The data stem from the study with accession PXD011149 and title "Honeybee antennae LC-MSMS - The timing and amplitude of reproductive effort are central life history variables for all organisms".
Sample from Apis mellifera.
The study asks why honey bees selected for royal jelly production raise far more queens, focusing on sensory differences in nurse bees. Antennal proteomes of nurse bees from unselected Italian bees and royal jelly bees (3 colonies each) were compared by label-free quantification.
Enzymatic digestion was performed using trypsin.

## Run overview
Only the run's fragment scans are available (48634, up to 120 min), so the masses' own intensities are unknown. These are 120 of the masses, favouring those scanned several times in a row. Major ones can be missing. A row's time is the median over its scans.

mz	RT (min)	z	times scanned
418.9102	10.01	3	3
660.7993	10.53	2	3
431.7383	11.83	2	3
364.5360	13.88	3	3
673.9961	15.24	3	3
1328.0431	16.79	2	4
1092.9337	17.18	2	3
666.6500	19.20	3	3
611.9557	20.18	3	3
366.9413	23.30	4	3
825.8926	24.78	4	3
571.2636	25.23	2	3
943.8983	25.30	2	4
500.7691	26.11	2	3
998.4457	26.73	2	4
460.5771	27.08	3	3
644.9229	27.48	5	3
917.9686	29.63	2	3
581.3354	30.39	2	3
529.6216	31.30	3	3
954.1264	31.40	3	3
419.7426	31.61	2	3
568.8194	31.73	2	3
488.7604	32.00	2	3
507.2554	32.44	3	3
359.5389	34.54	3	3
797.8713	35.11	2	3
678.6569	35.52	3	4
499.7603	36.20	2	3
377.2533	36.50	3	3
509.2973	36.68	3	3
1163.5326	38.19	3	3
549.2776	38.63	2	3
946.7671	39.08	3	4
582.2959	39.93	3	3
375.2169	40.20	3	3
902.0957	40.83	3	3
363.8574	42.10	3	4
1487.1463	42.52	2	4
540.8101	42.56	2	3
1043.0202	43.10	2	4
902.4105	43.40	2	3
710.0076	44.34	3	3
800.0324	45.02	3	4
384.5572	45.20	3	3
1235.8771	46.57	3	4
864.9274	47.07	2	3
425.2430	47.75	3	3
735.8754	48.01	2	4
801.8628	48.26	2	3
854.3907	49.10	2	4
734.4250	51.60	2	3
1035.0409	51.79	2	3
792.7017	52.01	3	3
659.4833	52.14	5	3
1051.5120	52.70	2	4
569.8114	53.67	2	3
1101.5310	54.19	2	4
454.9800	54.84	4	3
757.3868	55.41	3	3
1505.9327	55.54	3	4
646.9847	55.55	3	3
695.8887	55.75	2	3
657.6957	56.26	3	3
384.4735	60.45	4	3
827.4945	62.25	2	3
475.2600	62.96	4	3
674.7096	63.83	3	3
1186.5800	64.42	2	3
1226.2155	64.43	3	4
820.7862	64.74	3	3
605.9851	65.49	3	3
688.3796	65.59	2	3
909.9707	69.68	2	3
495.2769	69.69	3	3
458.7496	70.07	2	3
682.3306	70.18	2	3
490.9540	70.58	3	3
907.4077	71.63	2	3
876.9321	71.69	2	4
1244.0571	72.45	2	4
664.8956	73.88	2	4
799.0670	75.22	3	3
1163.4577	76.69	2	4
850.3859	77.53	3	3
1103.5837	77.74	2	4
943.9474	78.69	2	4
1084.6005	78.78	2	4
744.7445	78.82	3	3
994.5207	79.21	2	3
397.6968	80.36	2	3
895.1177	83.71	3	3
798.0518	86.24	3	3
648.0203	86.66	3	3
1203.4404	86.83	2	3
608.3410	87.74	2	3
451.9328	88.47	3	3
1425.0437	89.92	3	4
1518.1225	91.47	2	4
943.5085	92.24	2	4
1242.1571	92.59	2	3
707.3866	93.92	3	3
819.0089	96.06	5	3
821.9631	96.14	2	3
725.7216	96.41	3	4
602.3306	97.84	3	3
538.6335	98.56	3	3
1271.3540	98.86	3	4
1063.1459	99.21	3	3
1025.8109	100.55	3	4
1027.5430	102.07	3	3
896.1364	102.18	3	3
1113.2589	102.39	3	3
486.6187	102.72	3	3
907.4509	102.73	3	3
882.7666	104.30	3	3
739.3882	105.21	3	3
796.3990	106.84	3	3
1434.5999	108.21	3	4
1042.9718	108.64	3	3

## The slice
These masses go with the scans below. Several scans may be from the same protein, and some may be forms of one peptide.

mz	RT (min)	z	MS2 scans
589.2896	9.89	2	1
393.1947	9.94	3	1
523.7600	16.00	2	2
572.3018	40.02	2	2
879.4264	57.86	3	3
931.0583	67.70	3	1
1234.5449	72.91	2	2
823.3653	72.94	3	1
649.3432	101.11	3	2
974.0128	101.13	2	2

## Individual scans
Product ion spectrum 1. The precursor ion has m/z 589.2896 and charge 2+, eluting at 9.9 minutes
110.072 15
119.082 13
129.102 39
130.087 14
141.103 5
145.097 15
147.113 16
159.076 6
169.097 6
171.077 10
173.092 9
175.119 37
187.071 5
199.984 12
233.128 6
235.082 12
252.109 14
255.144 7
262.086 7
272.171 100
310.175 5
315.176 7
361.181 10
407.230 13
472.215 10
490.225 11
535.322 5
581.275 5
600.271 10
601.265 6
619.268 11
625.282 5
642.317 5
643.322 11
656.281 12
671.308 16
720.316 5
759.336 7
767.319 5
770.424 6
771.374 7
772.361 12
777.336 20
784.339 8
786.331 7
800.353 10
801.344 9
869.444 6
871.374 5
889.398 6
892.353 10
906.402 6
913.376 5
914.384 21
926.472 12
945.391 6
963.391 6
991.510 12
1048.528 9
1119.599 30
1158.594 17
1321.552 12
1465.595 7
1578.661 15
Rank 1: NHGPSANIDPR
Estimated confidence: 90%
From: Trichohyalin isoform X1 (LOC102654166, A0A7M7MQD8)
Peaks accounted for:
110.072 15 Imm-H
119.082 13 ?
129.102 39 ?
130.087 14 ?
141.103 5 ?
145.097 15 ?
147.113 16 ?
159.076 6 ?
169.097 6 ?
171.077 10 ?
173.092 9 ?
175.119 37 y1
187.071 5 ?
199.984 12 ?
233.128 6 ?
235.082 12 b2-NH3
252.109 14 b2
255.144 7 y2-NH3
262.086 7 ?
272.171 100 y2
310.175 5 ?
315.176 7 ?
361.181 10 ?
407.230 13 ?
472.215 10 ?
490.225 11 ?
535.322 5 ?
581.275 5 ?
600.271 10 ?
601.265 6 ?
619.268 11 ?
625.282 5 ?
642.317 5 ?
643.322 11 ?
656.281 12 ?
671.308 16 ?
720.316 5 ?
759.336 7 ?
767.319 5 ?
770.424 6 ?
771.374 7 ?
772.361 12 ?
777.336 20 ?
784.339 8 ?
786.331 7 ?
800.353 10 ?
801.344 9 ?
869.444 6 y8
871.374 5 ?
889.398 6 ?
892.353 10 ?
906.402 6 b9
913.376 5 ?
914.384 21 ?
926.472 12 y9
945.391 6 ?
963.391 6 ?
991.510 12 ?
1048.528 9 ?
1119.599 30 ?
1158.594 17 ?
1321.552 12 ?
1465.595 7 ?
1578.661 15 ?
Probably mixed in: GREEQAEADGTEEGER (3+), giving y3 361.181, b4 472.215, y4 490.225, b5 600.271, y5 619.268, b6 671.308, y6 720.316, y7 777.336, b7 800.353

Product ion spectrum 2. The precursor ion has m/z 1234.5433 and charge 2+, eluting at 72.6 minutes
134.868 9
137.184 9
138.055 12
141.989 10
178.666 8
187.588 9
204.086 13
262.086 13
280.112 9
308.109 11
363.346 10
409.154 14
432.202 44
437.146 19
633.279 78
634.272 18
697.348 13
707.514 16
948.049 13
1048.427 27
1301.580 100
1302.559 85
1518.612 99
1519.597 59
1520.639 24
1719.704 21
Rank 1: LVTC(cam)FESLGC(cam)PGVNWDSNPC(cam)R
Estimated confidence: 90%
From: Trichohyalin isoform X1 (LOC102654166, A0A7M7MQD8)
Peaks accounted for:
134.868 9 ?
137.184 9 ?
138.055 12 ?
141.989 10 ?
178.666 8 ?
187.588 9 ?
204.086 13 ?
262.086 13 TC(cam) internal
280.112 9 C(cam)F-CO internal
308.109 11 C(cam)F internal
363.346 10 ?
409.154 14 TC(cam)F internal
432.202 44 y3
437.146 19 C(cam)FE internal
633.279 78 y5
634.272 18 ?
697.348 13 ?
707.514 16 ?
948.049 13 ?
1048.427 27 y8
1301.580 100 y11
1302.559 85 ?
1518.612 99 y13
1519.597 59 ?
1520.639 24 ?
1719.704 21 ?

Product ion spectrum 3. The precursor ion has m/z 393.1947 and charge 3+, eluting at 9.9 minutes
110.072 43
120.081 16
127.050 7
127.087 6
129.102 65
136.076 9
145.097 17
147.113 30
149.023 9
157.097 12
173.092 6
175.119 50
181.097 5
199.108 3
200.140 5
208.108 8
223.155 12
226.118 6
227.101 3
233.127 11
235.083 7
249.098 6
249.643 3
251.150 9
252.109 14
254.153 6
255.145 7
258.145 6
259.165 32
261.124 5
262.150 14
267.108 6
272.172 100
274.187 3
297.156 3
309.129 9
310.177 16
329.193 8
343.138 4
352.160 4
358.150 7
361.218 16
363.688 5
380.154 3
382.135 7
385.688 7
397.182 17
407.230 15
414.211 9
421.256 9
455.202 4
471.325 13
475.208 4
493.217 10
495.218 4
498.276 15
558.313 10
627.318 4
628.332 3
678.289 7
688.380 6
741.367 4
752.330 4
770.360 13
The same neutral mass as scan 1, at another charge and at about the same time. Shared peaks include that scan's b2, y1 and y2.
Rank 1: NHGPSANIDPR
Estimated confidence: 99%
From: Trichohyalin isoform X1 (LOC102654166, A0A7M7MQD8)
Peaks accounted for:
110.072 43 Imm-H
120.081 16 ?
127.050 7 ?
127.087 6 ?
129.102 65 ?
136.076 9 ?
145.097 17 ?
147.113 30 ?
149.023 9 ?
157.097 12 ?
173.092 6 ?
175.119 50 y1
181.097 5 ?
199.108 3 ?
200.140 5 ?
208.108 8 ?
223.155 12 ?
226.118 6 ?
227.101 3 ?
233.127 11 ?
235.083 7 b2-NH3
249.098 6 ?
249.643 3 ?
251.150 9 ?
252.109 14 b2
254.153 6 ?
255.145 7 y2-NH3
258.145 6 ?
259.165 32 ?
261.124 5 ?
262.150 14 ?
267.108 6 ?
272.172 100 y2
274.187 3 ?
297.156 3 ?
309.129 9 b3
310.177 16 ?
329.193 8 ?
343.138 4 ?
352.160 4 ?
358.150 7 ?
361.218 16 ?
363.688 5 ?
380.154 3 ?
382.135 7 ?
385.688 7 ?
397.182 17 ?
407.230 15 ?
414.211 9 ?
421.256 9 ?
455.202 4 ?
471.325 13 ?
475.208 4 b5-H2O
493.217 10 b5
495.218 4 ?
498.276 15 ?
558.313 10 ?
627.318 4 ?
628.332 3 ?
678.289 7 b7
688.380 6 ?
741.367 4 ?
752.330 4 ?
770.360 13 ?

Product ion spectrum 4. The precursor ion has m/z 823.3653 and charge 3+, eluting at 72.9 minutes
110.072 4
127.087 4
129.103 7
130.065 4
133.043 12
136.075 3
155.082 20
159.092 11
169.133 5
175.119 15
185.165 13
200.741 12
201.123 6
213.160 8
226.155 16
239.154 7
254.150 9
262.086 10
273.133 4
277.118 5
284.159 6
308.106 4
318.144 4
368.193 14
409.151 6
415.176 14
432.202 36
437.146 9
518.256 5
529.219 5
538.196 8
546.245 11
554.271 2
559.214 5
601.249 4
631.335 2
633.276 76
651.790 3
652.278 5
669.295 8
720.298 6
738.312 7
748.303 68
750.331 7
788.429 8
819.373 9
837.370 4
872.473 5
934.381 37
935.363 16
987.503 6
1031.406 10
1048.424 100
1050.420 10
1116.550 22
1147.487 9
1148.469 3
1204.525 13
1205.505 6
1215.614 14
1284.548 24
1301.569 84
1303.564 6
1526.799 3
The same neutral mass as scan 2, at another charge and at about the same time. The peaks in common include scan 2's y3, y5, y8 and y11.
Rank 1: LVTC(cam)FESLGC(cam)PGVNWDSNPC(cam)R
Estimated confidence: 99%
From: Trichohyalin isoform X1 (LOC102654166, A0A7M7MQD8)
Peaks accounted for:
110.072 4 ?
127.087 4 PG-CO internal
129.103 7 ?
130.065 4 ?
133.043 12 Imm-C(cam)
136.075 3 ?
155.082 20 PG internal
159.092 11 Imm-W
169.133 5 ?
175.119 15 y1
185.165 13 a2
200.741 12 ?
201.123 6 VT internal
213.160 8 b2
226.155 16 ?
239.154 7 ?
254.150 9 PGV internal
262.086 10 TC(cam) internal
273.133 4 ?
277.118 5 FE internal
284.159 6 ?
308.106 4 C(cam)F internal
318.144 4 ?
368.193 14 PGVN internal
409.151 6 TC(cam)F internal
415.176 14 y3-NH3
432.202 36 y3
437.146 9 C(cam)FE internal
518.256 5 ?
529.219 5 y4-NH3
538.196 8 TC(cam)FE internal
546.245 11 y4
554.271 2 PGVNW internal
559.214 5 ?
601.249 4 ?
631.335 2 ?
633.276 76 y5
651.790 3 ?
652.278 5 ?
669.295 8 PGVNWD internal
720.298 6 ?
738.312 7 ?
748.303 68 y6
750.331 7 ?
788.429 8 ?
819.373 9 b7-H2O
837.370 4 ?
872.473 5 ?
934.381 37 y7
935.363 16 ?
987.503 6 ?
1031.406 10 y8-NH3
1048.424 100 y8
1050.420 10 ?
1116.550 22 ?
1147.487 9 y9
1148.469 3 ?
1204.525 13 y10
1205.505 6 ?
1215.614 14 ?
1284.548 24 y11-NH3
1301.569 84 y11
1303.564 6 ?
1526.799 3 ?

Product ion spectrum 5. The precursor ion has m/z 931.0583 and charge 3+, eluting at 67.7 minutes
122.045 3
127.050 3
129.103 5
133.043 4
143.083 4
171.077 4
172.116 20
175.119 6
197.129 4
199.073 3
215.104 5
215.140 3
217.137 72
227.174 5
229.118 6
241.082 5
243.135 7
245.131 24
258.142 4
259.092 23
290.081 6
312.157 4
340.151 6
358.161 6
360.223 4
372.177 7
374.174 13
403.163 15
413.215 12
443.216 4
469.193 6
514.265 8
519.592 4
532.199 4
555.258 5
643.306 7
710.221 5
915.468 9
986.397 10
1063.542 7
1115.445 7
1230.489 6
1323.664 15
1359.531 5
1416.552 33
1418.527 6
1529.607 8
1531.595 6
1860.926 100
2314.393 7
Rank 1: MLEEVEELC(cam)ELGEDENNDETHEK
Estimated confidence: 90%
From: Protein FAM114A2 (LOC551672, A0A7M7RAY0)
Peaks accounted for:
122.045 3 ?
127.050 3 ?
129.103 5 y1-H2O
133.043 4 Imm-C(cam)
143.083 4 ?
171.077 4 ?
172.116 20 ?
175.119 6 ?
197.129 4 ?
199.073 3 ?
215.104 5 ?
215.140 3 ?
217.137 72 a2
227.174 5 ?
229.118 6 ?
241.082 5 ?
243.135 7 ?
245.131 24 b2
258.142 4 y2-H2O
259.092 23 ?
290.081 6 ?
312.157 4 ?
340.151 6 EEV-H2O internal
358.161 6 EEV internal
360.223 4 ?
372.177 7 LEE internal
374.174 13 b3
403.163 15 ELC(cam) internal
413.215 12 y3
443.216 4 ?
469.193 6 ?
514.265 8 y4
519.592 4 ?
532.199 4 ?
555.258 5 ?
643.306 7 y5
710.221 5 ?
915.468 9 ?
986.397 10 ?
1063.542 7 ?
1115.445 7 ?
1230.489 6 y10
1323.664 15 ?
1359.531 5 y11
1416.552 33 y12
1418.527 6 ?
1529.607 8 ?
1531.595 6 ?
1860.926 100 ?
2314.393 7 ?

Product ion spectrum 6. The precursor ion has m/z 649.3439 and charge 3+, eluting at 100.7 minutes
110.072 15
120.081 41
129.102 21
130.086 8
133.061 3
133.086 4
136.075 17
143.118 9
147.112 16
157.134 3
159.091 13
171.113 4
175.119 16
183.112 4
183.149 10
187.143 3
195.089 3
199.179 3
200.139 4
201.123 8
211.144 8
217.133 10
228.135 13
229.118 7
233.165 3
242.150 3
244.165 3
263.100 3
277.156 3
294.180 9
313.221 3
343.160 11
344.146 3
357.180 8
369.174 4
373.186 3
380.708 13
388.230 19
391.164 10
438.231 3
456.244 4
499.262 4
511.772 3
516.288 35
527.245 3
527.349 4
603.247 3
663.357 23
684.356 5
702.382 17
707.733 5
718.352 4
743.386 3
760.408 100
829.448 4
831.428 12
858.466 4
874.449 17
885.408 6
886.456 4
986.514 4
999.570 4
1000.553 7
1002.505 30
Rank 1: IGGIDIDFLGANPFQGGVR
Estimated confidence: 99%
From: Trichohyalin isoform X1 (LOC102654166, A0A7M7MQD8)
Peaks accounted for:
110.072 15 ?
120.081 41 Imm-F
129.102 21 ?
130.086 8 ?
133.061 3 ?
133.086 4 ?
136.075 17 ?
143.118 9 a2
147.112 16 ?
157.134 3 ?
159.091 13 ?
171.113 4 b2
175.119 16 y1
183.112 4 ?
183.149 10 ?
187.143 3 ?
195.089 3 ?
199.179 3 ?
200.139 4 a3
201.123 8 ID-CO internal
211.144 8 ?
217.133 10 ?
228.135 13 b3
229.118 7 ID internal
233.165 3 ?
242.150 3 LGA internal
244.165 3 ?
263.100 3 DF internal
277.156 3 ?
294.180 9 ?
313.221 3 ?
343.160 11 GGID internal
344.146 3 DID internal
357.180 8 ?
369.174 4 ?
373.186 3 PFQ internal
380.708 13 y7++
388.230 19 y4
391.164 10 ?
438.231 3 b5-H2O
456.244 4 b5
499.262 4 y5-NH3
511.772 3 ?
516.288 35 y5
527.245 3 ?
527.349 4 ?
603.247 3 ?
663.357 23 y6
684.356 5 b7
702.382 17 ?
707.733 5 ?
718.352 4 ?
743.386 3 y7-NH3
760.408 100 y7
829.448 4 ?
831.428 12 b8
858.466 4 ?
874.449 17 y8
885.408 6 ?
886.456 4 ?
986.514 4 ?
999.570 4 ?
1000.553 7 ?
1002.505 30 y10

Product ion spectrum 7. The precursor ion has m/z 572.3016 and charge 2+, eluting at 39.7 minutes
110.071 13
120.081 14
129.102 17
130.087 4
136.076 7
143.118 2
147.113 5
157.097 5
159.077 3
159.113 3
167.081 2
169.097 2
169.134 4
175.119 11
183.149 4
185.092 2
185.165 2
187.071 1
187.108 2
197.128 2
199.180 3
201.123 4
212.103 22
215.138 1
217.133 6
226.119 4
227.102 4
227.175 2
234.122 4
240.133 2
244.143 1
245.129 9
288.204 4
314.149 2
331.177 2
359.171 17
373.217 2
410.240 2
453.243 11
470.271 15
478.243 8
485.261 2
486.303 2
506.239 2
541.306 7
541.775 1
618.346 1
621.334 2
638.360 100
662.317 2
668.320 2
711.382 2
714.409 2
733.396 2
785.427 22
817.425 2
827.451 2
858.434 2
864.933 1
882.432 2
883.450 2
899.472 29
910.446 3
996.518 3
Rank 1: FPNFPAPPTR
Estimated confidence: 99%
From: Trichohyalin isoform X1 (LOC102654166, A0A7M7MQD8)
Peaks accounted for:
110.071 13 ?
120.081 14 Imm-F
129.102 17 ?
130.087 4 ?
136.076 7 ?
143.118 2 ?
147.113 5 ?
157.097 5 ?
159.077 3 ?
159.113 3 ?
167.081 2 ?
169.097 2 PA internal
169.134 4 ?
175.119 11 y1
183.149 4 ?
185.092 2 ?
185.165 2 ?
187.071 1 ?
187.108 2 ?
197.128 2 ?
199.180 3 ?
201.123 4 ?
212.103 22 PN internal
215.138 1 ?
217.133 6 a2
226.119 4 ?
227.102 4 ?
227.175 2 ?
234.122 4 ?
240.133 2 ?
244.143 1 ?
245.129 9 b2
288.204 4 ?
314.149 2 ?
331.177 2 a3
359.171 17 b3
373.217 2 y3
410.240 2 ?
453.243 11 y4-NH3
470.271 15 y4
478.243 8 a4
485.261 2 ?
486.303 2 ?
506.239 2 b4
541.306 7 y5
541.775 1 ?
618.346 1 ?
621.334 2 y6-NH3
638.360 100 y6
662.317 2 ?
668.320 2 ?
711.382 2 ?
714.409 2 ?
733.396 2 ?
785.427 22 y7
817.425 2 ?
827.451 2 ?
858.434 2 ?
864.933 1 ?
882.432 2 ?
883.450 2 ?
899.472 29 y8
910.446 3 ?
996.518 3 y9

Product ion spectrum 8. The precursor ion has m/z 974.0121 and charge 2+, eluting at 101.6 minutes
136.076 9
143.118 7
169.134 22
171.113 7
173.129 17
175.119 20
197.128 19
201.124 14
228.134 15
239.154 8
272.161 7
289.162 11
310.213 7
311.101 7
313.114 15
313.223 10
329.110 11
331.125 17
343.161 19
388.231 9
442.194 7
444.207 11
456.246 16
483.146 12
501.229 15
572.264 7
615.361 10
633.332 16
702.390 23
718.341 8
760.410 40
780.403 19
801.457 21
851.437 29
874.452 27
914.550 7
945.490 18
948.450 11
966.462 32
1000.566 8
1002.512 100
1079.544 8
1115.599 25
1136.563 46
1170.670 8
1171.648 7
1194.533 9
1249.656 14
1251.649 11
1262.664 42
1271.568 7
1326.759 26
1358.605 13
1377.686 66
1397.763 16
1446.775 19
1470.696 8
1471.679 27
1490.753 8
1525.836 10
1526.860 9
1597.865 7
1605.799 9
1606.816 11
Rank 1: IGGIDIDFLGANPFQGGVR isolated at M+1
Estimated confidence: 99%
From: Trichohyalin isoform X1 (LOC102654166, A0A7M7MQD8)
Peaks accounted for:
136.076 9 ?
143.118 7 a2
169.134 22 ?
171.113 7 b2
173.129 17 ?
175.119 20 y1
197.128 19 ?
201.124 14 ?
228.134 15 b3
239.154 8 ?
272.161 7 ?
289.162 11 ?
310.213 7 ?
311.101 7 ?
313.114 15 ?
313.223 10 ?
329.110 11 ?
331.125 17 ?
343.161 19 GGID internal
388.231 9 y4
442.194 7 ?
444.207 11 ?
456.246 16 b5
483.146 12 ?
501.229 15 ?
572.264 7 ?
615.361 10 ?
633.332 16 ?
702.390 23 ?
718.341 8 ?
760.410 40 y7
780.403 19 ?
801.457 21 ?
851.437 29 y16-NH3++
874.452 27 y8
914.550 7 ?
945.490 18 y9
948.450 11 ?
966.462 32 ?
1000.566 8 ?
1002.512 100 y10
1079.544 8 ?
1115.599 25 y11
1136.563 46 ?
1170.670 8 ?
1171.648 7 ?
1194.533 9 ?
1249.656 14 ?
1251.649 11 ?
1262.664 42 y12
1271.568 7 ?
1326.759 26 ?
1358.605 13 ?
1377.686 66 y13
1397.763 16 ?
1446.775 19 ?
1470.696 8 ?
1471.679 27 ?
1490.753 8 ?
1525.836 10 ?
1526.860 9 ?
1597.865 7 ?
1605.799 9 y15
1606.816 11 ?

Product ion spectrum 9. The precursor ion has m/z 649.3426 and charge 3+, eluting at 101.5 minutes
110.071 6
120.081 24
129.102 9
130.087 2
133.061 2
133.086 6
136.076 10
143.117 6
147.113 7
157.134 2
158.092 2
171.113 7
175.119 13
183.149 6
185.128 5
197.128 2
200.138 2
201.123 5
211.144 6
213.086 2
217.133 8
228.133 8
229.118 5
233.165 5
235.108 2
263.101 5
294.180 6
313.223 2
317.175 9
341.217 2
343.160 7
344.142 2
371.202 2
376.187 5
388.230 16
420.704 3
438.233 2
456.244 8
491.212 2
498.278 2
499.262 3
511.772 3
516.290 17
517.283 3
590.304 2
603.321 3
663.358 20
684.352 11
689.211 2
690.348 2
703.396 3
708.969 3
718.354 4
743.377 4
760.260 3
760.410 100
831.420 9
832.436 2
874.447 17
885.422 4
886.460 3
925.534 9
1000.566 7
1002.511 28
The same precursor as scan 6. Recurring here: that scan's b8, y1, y4, y5, y6, y7, y8 and y10.
Rank 1: IGGIDIDFLGANPFQGGVR
Estimated confidence: 99%
From: Trichohyalin isoform X1 (LOC102654166, A0A7M7MQD8)
Peaks accounted for:
110.071 6 ?
120.081 24 Imm-F
129.102 9 ?
130.087 2 ?
133.061 2 ?
133.086 6 ?
136.076 10 ?
143.117 6 a2
147.113 7 ?
157.134 2 ?
158.092 2 y1-NH3
171.113 7 b2
175.119 13 y1
183.149 6 ?
185.128 5 ?
197.128 2 ?
200.138 2 a3
201.123 5 ID-CO internal
211.144 6 ?
213.086 2 ?
217.133 8 ?
228.133 8 b3
229.118 5 ID internal
233.165 5 ?
235.108 2 DF-CO internal
263.101 5 DF internal
294.180 6 ?
313.223 2 a4
317.175 9 ?
341.217 2 b4
343.160 7 GGID internal
344.142 2 DID internal
371.202 2 y4-NH3
376.187 5 IDF internal
388.230 16 y4
420.704 3 ?
438.233 2 b5-H2O
456.244 8 b5
491.212 2 DIDF internal
498.278 2 ?
499.262 3 y5-NH3
511.772 3 ?
516.290 17 y5
517.283 3 ?
590.304 2 ?
603.321 3 ?
663.358 20 y6
684.352 11 b7
689.211 2 ?
690.348 2 ?
703.396 3 ?
708.969 3 ?
718.354 4 ?
743.377 4 y7-NH3
760.260 3 ?
760.410 100 y7
831.420 9 b8
832.436 2 ?
874.447 17 y8
885.422 4 ?
886.460 3 ?
925.534 9 ?
1000.566 7 ?
1002.511 28 y10

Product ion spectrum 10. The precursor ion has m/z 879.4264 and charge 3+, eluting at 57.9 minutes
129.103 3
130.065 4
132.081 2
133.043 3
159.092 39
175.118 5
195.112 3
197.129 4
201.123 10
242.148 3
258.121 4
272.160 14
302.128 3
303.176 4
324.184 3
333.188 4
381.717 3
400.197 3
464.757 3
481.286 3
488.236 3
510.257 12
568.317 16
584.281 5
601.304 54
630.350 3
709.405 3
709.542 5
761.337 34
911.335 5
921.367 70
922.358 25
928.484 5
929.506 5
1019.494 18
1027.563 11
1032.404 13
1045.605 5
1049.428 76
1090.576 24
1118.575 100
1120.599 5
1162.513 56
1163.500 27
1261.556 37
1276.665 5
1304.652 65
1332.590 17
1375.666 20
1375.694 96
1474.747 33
Rank 1: RPVQSPPPC(cam)VWAVIQC(cam)C(cam)PSNQR
Estimated confidence: 99%
From: Trichohyalin isoform X1 (LOC102654166, A0A7M7MQD8)
Peaks accounted for:
129.103 3 ?
130.065 4 ?
132.081 2 ?
133.043 3 Imm-C(cam)
159.092 39 Imm-W
175.118 5 y1
195.112 3 PP internal
197.129 4 PV internal
201.123 10 ?
242.148 3 IQ internal
258.121 4 WA internal
272.160 14 ?
302.128 3 ?
303.176 4 y2
324.184 3 b6-H2O++
333.188 4 b6++
381.717 3 b7++
400.197 3 y3-NH3
464.757 3 ?
481.286 3 b4
488.236 3 ?
510.257 12 b9++
568.317 16 b5
584.281 5 y5-NH3
601.304 54 y5
630.350 3 ?
709.405 3 ?
709.542 5 ?
761.337 34 y6
911.335 5 ?
921.367 70 y7
922.358 25 ?
928.484 5 ?
929.506 5 ?
1019.494 18 b9
1027.563 11 ?
1032.404 13 y8-NH3
1045.605 5 ?
1049.428 76 y8
1090.576 24 a10
1118.575 100 b10
1120.599 5 ?
1162.513 56 y9
1163.500 27 ?
1261.556 37 y10
1276.665 5 a11
1304.652 65 b11
1332.590 17 y11
1375.666 20 ?
1375.694 96 b12
1474.747 33 b13

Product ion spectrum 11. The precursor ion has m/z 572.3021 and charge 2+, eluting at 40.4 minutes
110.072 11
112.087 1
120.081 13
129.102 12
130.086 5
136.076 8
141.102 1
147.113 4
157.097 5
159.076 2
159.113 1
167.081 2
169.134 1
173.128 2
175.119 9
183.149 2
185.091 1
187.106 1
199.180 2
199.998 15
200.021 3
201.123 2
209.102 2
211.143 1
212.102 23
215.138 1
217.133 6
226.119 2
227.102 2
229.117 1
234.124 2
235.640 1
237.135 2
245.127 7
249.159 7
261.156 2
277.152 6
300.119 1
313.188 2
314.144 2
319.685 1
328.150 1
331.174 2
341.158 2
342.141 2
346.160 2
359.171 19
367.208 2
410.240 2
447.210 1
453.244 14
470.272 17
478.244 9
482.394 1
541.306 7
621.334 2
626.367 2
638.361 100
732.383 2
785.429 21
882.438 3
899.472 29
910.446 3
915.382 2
Same precursor as scan 7. Shared peaks include scan 7's b2, b3, y1, y4, y5, y6, y7 and y8.
Rank 1: FPNFPAPPTR
Estimated confidence: 99%
From: Trichohyalin isoform X1 (LOC102654166, A0A7M7MQD8)
Peaks accounted for:
110.072 11 ?
112.087 1 Imm-R-NH3
120.081 13 Imm-F
129.102 12 ?
130.086 5 ?
136.076 8 ?
141.102 1 ?
147.113 4 ?
157.097 5 ?
159.076 2 ?
159.113 1 ?
167.081 2 ?
169.134 1 ?
173.128 2 ?
175.119 9 y1
183.149 2 ?
185.091 1 ?
187.106 1 ?
199.180 2 ?
199.998 15 ?
200.021 3 ?
201.123 2 ?
209.102 2 ?
211.143 1 ?
212.102 23 PN internal
215.138 1 ?
217.133 6 a2
226.119 2 ?
227.102 2 ?
229.117 1 ?
234.124 2 ?
235.640 1 ?
237.135 2 ?
245.127 7 b2
249.159 7 ?
261.156 2 ?
277.152 6 ?
300.119 1 ?
313.188 2 ?
314.144 2 ?
319.685 1 y6++
328.150 1 ?
331.174 2 a3
341.158 2 b3-H2O
342.141 2 b3-NH3
346.160 2 ?
359.171 19 b3
367.208 2 ?
410.240 2 ?
447.210 1 ?
453.244 14 y4-NH3
470.272 17 y4
478.244 9 ?
482.394 1 ?
541.306 7 y5
621.334 2 y6-NH3
626.367 2 ?
638.361 100 y6
732.383 2 ?
785.429 21 y7
882.438 3 y8-NH3
899.472 29 y8
910.446 3 ?
915.382 2 ?

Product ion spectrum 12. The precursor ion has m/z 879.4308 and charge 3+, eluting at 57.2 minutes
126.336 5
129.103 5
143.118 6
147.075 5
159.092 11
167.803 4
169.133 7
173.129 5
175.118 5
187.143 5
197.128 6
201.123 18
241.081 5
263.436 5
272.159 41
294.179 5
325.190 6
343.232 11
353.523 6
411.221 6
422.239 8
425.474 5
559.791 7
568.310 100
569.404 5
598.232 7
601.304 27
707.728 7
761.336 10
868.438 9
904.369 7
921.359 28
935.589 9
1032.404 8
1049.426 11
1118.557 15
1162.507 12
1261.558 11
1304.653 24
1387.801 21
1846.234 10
The same precursor as scan 10. Shared peaks include that scan's b11, y1, y5, y6, y7, y8, y9 and y10.
Rank 1: RPVQSPPPC(cam)VWAVIQC(cam)C(cam)PSNQR
Estimated confidence: 90%
From: Trichohyalin isoform X1 (LOC102654166, A0A7M7MQD8)
Peaks accounted for:
126.336 5 ?
129.103 5 ?
143.118 6 ?
147.075 5 ?
159.092 11 Imm-W
167.803 4 ?
169.133 7 PV-CO internal
173.129 5 ?
175.118 5 y1
187.143 5 ?
197.128 6 PV internal
201.123 18 ?
241.081 5 ?
263.436 5 ?
272.159 41 ?
294.179 5 ?
325.190 6 ?
343.232 11 ?
353.523 6 ?
411.221 6 ?
422.239 8 ?
425.474 5 ?
559.791 7 b10++
568.310 100 b5
569.404 5 ?
598.232 7 ?
601.304 27 y5
707.728 7 ?
761.336 10 y6
868.438 9 ?
904.369 7 ?
921.359 28 y7
935.589 9 ?
1032.404 8 y8-NH3
1049.426 11 y8
1118.557 15 b10
1162.507 12 y9
1261.558 11 y10
1304.653 24 b11
1387.801 21 ?
1846.234 10 ?

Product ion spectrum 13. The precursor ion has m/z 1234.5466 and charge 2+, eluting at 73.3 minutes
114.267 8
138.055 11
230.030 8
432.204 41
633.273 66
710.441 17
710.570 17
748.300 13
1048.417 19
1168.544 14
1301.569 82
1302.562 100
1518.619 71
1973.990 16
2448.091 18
The same neutral mass as scan 4, at another charge and at about the same time. The peaks in common include scan 4's y3, y5, y6, y8 and y11.
Rank 1: LVTC(cam)FESLGC(cam)PGVNWDSNPC(cam)R
Estimated confidence: 90%
From: Trichohyalin isoform X1 (LOC102654166, A0A7M7MQD8)
Peaks accounted for:
114.267 8 ?
138.055 11 ?
230.030 8 ?
432.204 41 y3
633.273 66 y5
710.441 17 ?
710.570 17 ?
748.300 13 y6
1048.417 19 y8
1168.544 14 ?
1301.569 82 y11
1302.562 100 y11 iso1
1518.619 71 y13
1973.990 16 ?
2448.091 18 ?

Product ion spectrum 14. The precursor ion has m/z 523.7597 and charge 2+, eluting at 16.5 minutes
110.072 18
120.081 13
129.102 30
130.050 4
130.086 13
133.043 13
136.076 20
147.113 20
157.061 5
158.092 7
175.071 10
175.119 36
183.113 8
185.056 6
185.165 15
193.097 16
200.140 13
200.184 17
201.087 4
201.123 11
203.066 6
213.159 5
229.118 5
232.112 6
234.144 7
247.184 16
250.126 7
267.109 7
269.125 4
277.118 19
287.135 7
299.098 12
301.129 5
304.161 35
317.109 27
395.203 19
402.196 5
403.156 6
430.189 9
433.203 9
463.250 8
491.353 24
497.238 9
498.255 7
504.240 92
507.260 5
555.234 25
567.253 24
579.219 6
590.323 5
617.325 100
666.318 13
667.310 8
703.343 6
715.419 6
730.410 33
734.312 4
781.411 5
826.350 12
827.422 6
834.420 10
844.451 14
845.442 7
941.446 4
Rank 1: DSNLIAEER
Estimated confidence: 99%
From: Trichohyalin isoform X1 (LOC102654166, A0A7M7MQD8)
Peaks accounted for:
110.072 18 ?
120.081 13 ?
129.102 30 ?
130.050 4 ?
130.086 13 ?
133.043 13 ?
136.076 20 ?
147.113 20 ?
157.061 5 ?
158.092 7 y1-NH3
175.071 10 a2
175.119 36 y1
183.113 8 ?
185.056 6 b2-H2O
185.165 15 ?
193.097 16 ?
200.140 13 ?
200.184 17 ?
201.087 4 AE internal
201.123 11 ?
203.066 6 b2
213.159 5 ?
229.118 5 ?
232.112 6 ?
234.144 7 ?
247.184 16 ?
250.126 7 ?
267.109 7 ?
269.125 4 ?
277.118 19 ?
287.135 7 y2-NH3
299.098 12 b3-H2O
301.129 5 ?
304.161 35 y2
317.109 27 b3
395.203 19 ?
402.196 5 a4
403.156 6 ?
430.189 9 b4
433.203 9 y3
463.250 8 ?
491.353 24 ?
497.238 9 ?
498.255 7 ?
504.240 92 y4
507.260 5 ?
555.234 25 ?
567.253 24 ?
579.219 6 ?
590.323 5 ?
617.325 100 y5
666.318 13 ?
667.310 8 ?
703.343 6 ?
715.419 6 ?
730.410 33 y6
734.312 4 ?
781.411 5 ?
826.350 12 ?
827.422 6 y7-NH3
834.420 10 ?
844.451 14 y7
845.442 7 ?
941.446 4 ?
Probably mixed in: GYC(cam)VGDGYR (2+), giving y3 395.203, y5 567.253, y6 666.318, y7 826.350

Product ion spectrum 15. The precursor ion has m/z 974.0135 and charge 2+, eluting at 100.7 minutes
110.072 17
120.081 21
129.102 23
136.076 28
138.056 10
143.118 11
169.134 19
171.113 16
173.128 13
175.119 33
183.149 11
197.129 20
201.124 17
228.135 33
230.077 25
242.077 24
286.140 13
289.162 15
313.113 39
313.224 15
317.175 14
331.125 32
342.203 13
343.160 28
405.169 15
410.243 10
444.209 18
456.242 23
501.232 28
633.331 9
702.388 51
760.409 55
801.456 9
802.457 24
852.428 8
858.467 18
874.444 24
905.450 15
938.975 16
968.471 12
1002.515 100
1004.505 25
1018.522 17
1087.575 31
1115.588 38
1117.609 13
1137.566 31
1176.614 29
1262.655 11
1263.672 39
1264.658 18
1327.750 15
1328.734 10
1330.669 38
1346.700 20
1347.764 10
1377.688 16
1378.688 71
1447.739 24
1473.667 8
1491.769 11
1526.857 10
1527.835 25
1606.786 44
Rank 1: IGGIDIDFLGANPFQGGVR isolated at M+1
Estimated confidence: 99%
From: Trichohyalin isoform X1 (LOC102654166, A0A7M7MQD8)
Peaks accounted for:
110.072 17 ?
120.081 21 Imm-F
129.102 23 ?
136.076 28 ?
138.056 10 ?
143.118 11 a2
169.134 19 ?
171.113 16 b2
173.128 13 ?
175.119 33 y1
183.149 11 ?
197.129 20 ?
201.124 17 ?
228.135 33 b3
230.077 25 ?
242.077 24 ?
286.140 13 GID internal
289.162 15 ?
313.113 39 ?
313.224 15 ?
317.175 14 ?
331.125 32 ?
342.203 13 IDI internal
343.160 28 GGID internal
405.169 15 ?
410.243 10 ?
444.209 18 ?
456.242 23 b5
501.232 28 ?
633.331 9 ?
702.388 51 ?
760.409 55 y7
801.456 9 ?
802.457 24 ?
852.428 8 ?
858.467 18 ?
874.444 24 y8
905.450 15 ?
938.975 16 ?
968.471 12 ?
1002.515 100 y10
1004.505 25 ?
1018.522 17 ?
1087.575 31 ?
1115.588 38 y11
1117.609 13 ?
1137.566 31 ?
1176.614 29 ?
1262.655 11 y12
1263.672 39 ?
1264.658 18 ?
1327.750 15 ?
1328.734 10 ?
1330.669 38 ?
1346.700 20 ?
1347.764 10 ?
1377.688 16 y13
1378.688 71 y13 iso1
1447.739 24 ?
1473.667 8 ?
1491.769 11 ?
1526.857 10 ?
1527.835 25 ?
1606.786 44 ?

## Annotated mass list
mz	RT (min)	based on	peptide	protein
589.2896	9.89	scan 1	NHGPSANIDPR	Trichohyalin isoform X1 (A0A7M7MQD8)
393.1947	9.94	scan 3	NHGPSANIDPR	Trichohyalin isoform X1 (A0A7M7MQD8)
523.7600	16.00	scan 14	DSNLIAEER	Trichohyalin isoform X1 (A0A7M7MQD8)
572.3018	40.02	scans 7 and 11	FPNFPAPPTR	Trichohyalin isoform X1 (A0A7M7MQD8)
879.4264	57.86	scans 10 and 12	RPVQSPPPC(cam)VWAVIQC(cam)C(cam)PSNQR	Trichohyalin isoform X1 (A0A7M7MQD8)
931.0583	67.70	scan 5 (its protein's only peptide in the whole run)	MLEEVEELC(cam)ELGEDENNDETHEK	Protein FAM114A2 (A0A7M7RAY0) (rests on one peptide)
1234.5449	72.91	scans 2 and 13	LVTC(cam)FESLGC(cam)PGVNWDSNPC(cam)R	Trichohyalin isoform X1 (A0A7M7MQD8)
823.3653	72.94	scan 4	LVTC(cam)FESLGC(cam)PGVNWDSNPC(cam)R	Trichohyalin isoform X1 (A0A7M7MQD8)
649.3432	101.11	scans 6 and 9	IGGIDIDFLGANPFQGGVR	Trichohyalin isoform X1 (A0A7M7MQD8)
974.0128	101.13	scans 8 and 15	IGGIDIDFLGANPFQGGVR isolated at M+1	Trichohyalin isoform X1 (A0A7M7MQD8)

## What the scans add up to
- Scans 1, 2, 3, 4, 6, 7, 8, 9, 10, 11, 12, 13, 14 and 15: 6 peptides of Trichohyalin isoform X1 (LOC102654166, A0A7M7MQD8). These scans cover residues 482-490, 569-579 and 755-826 of its 851 residues.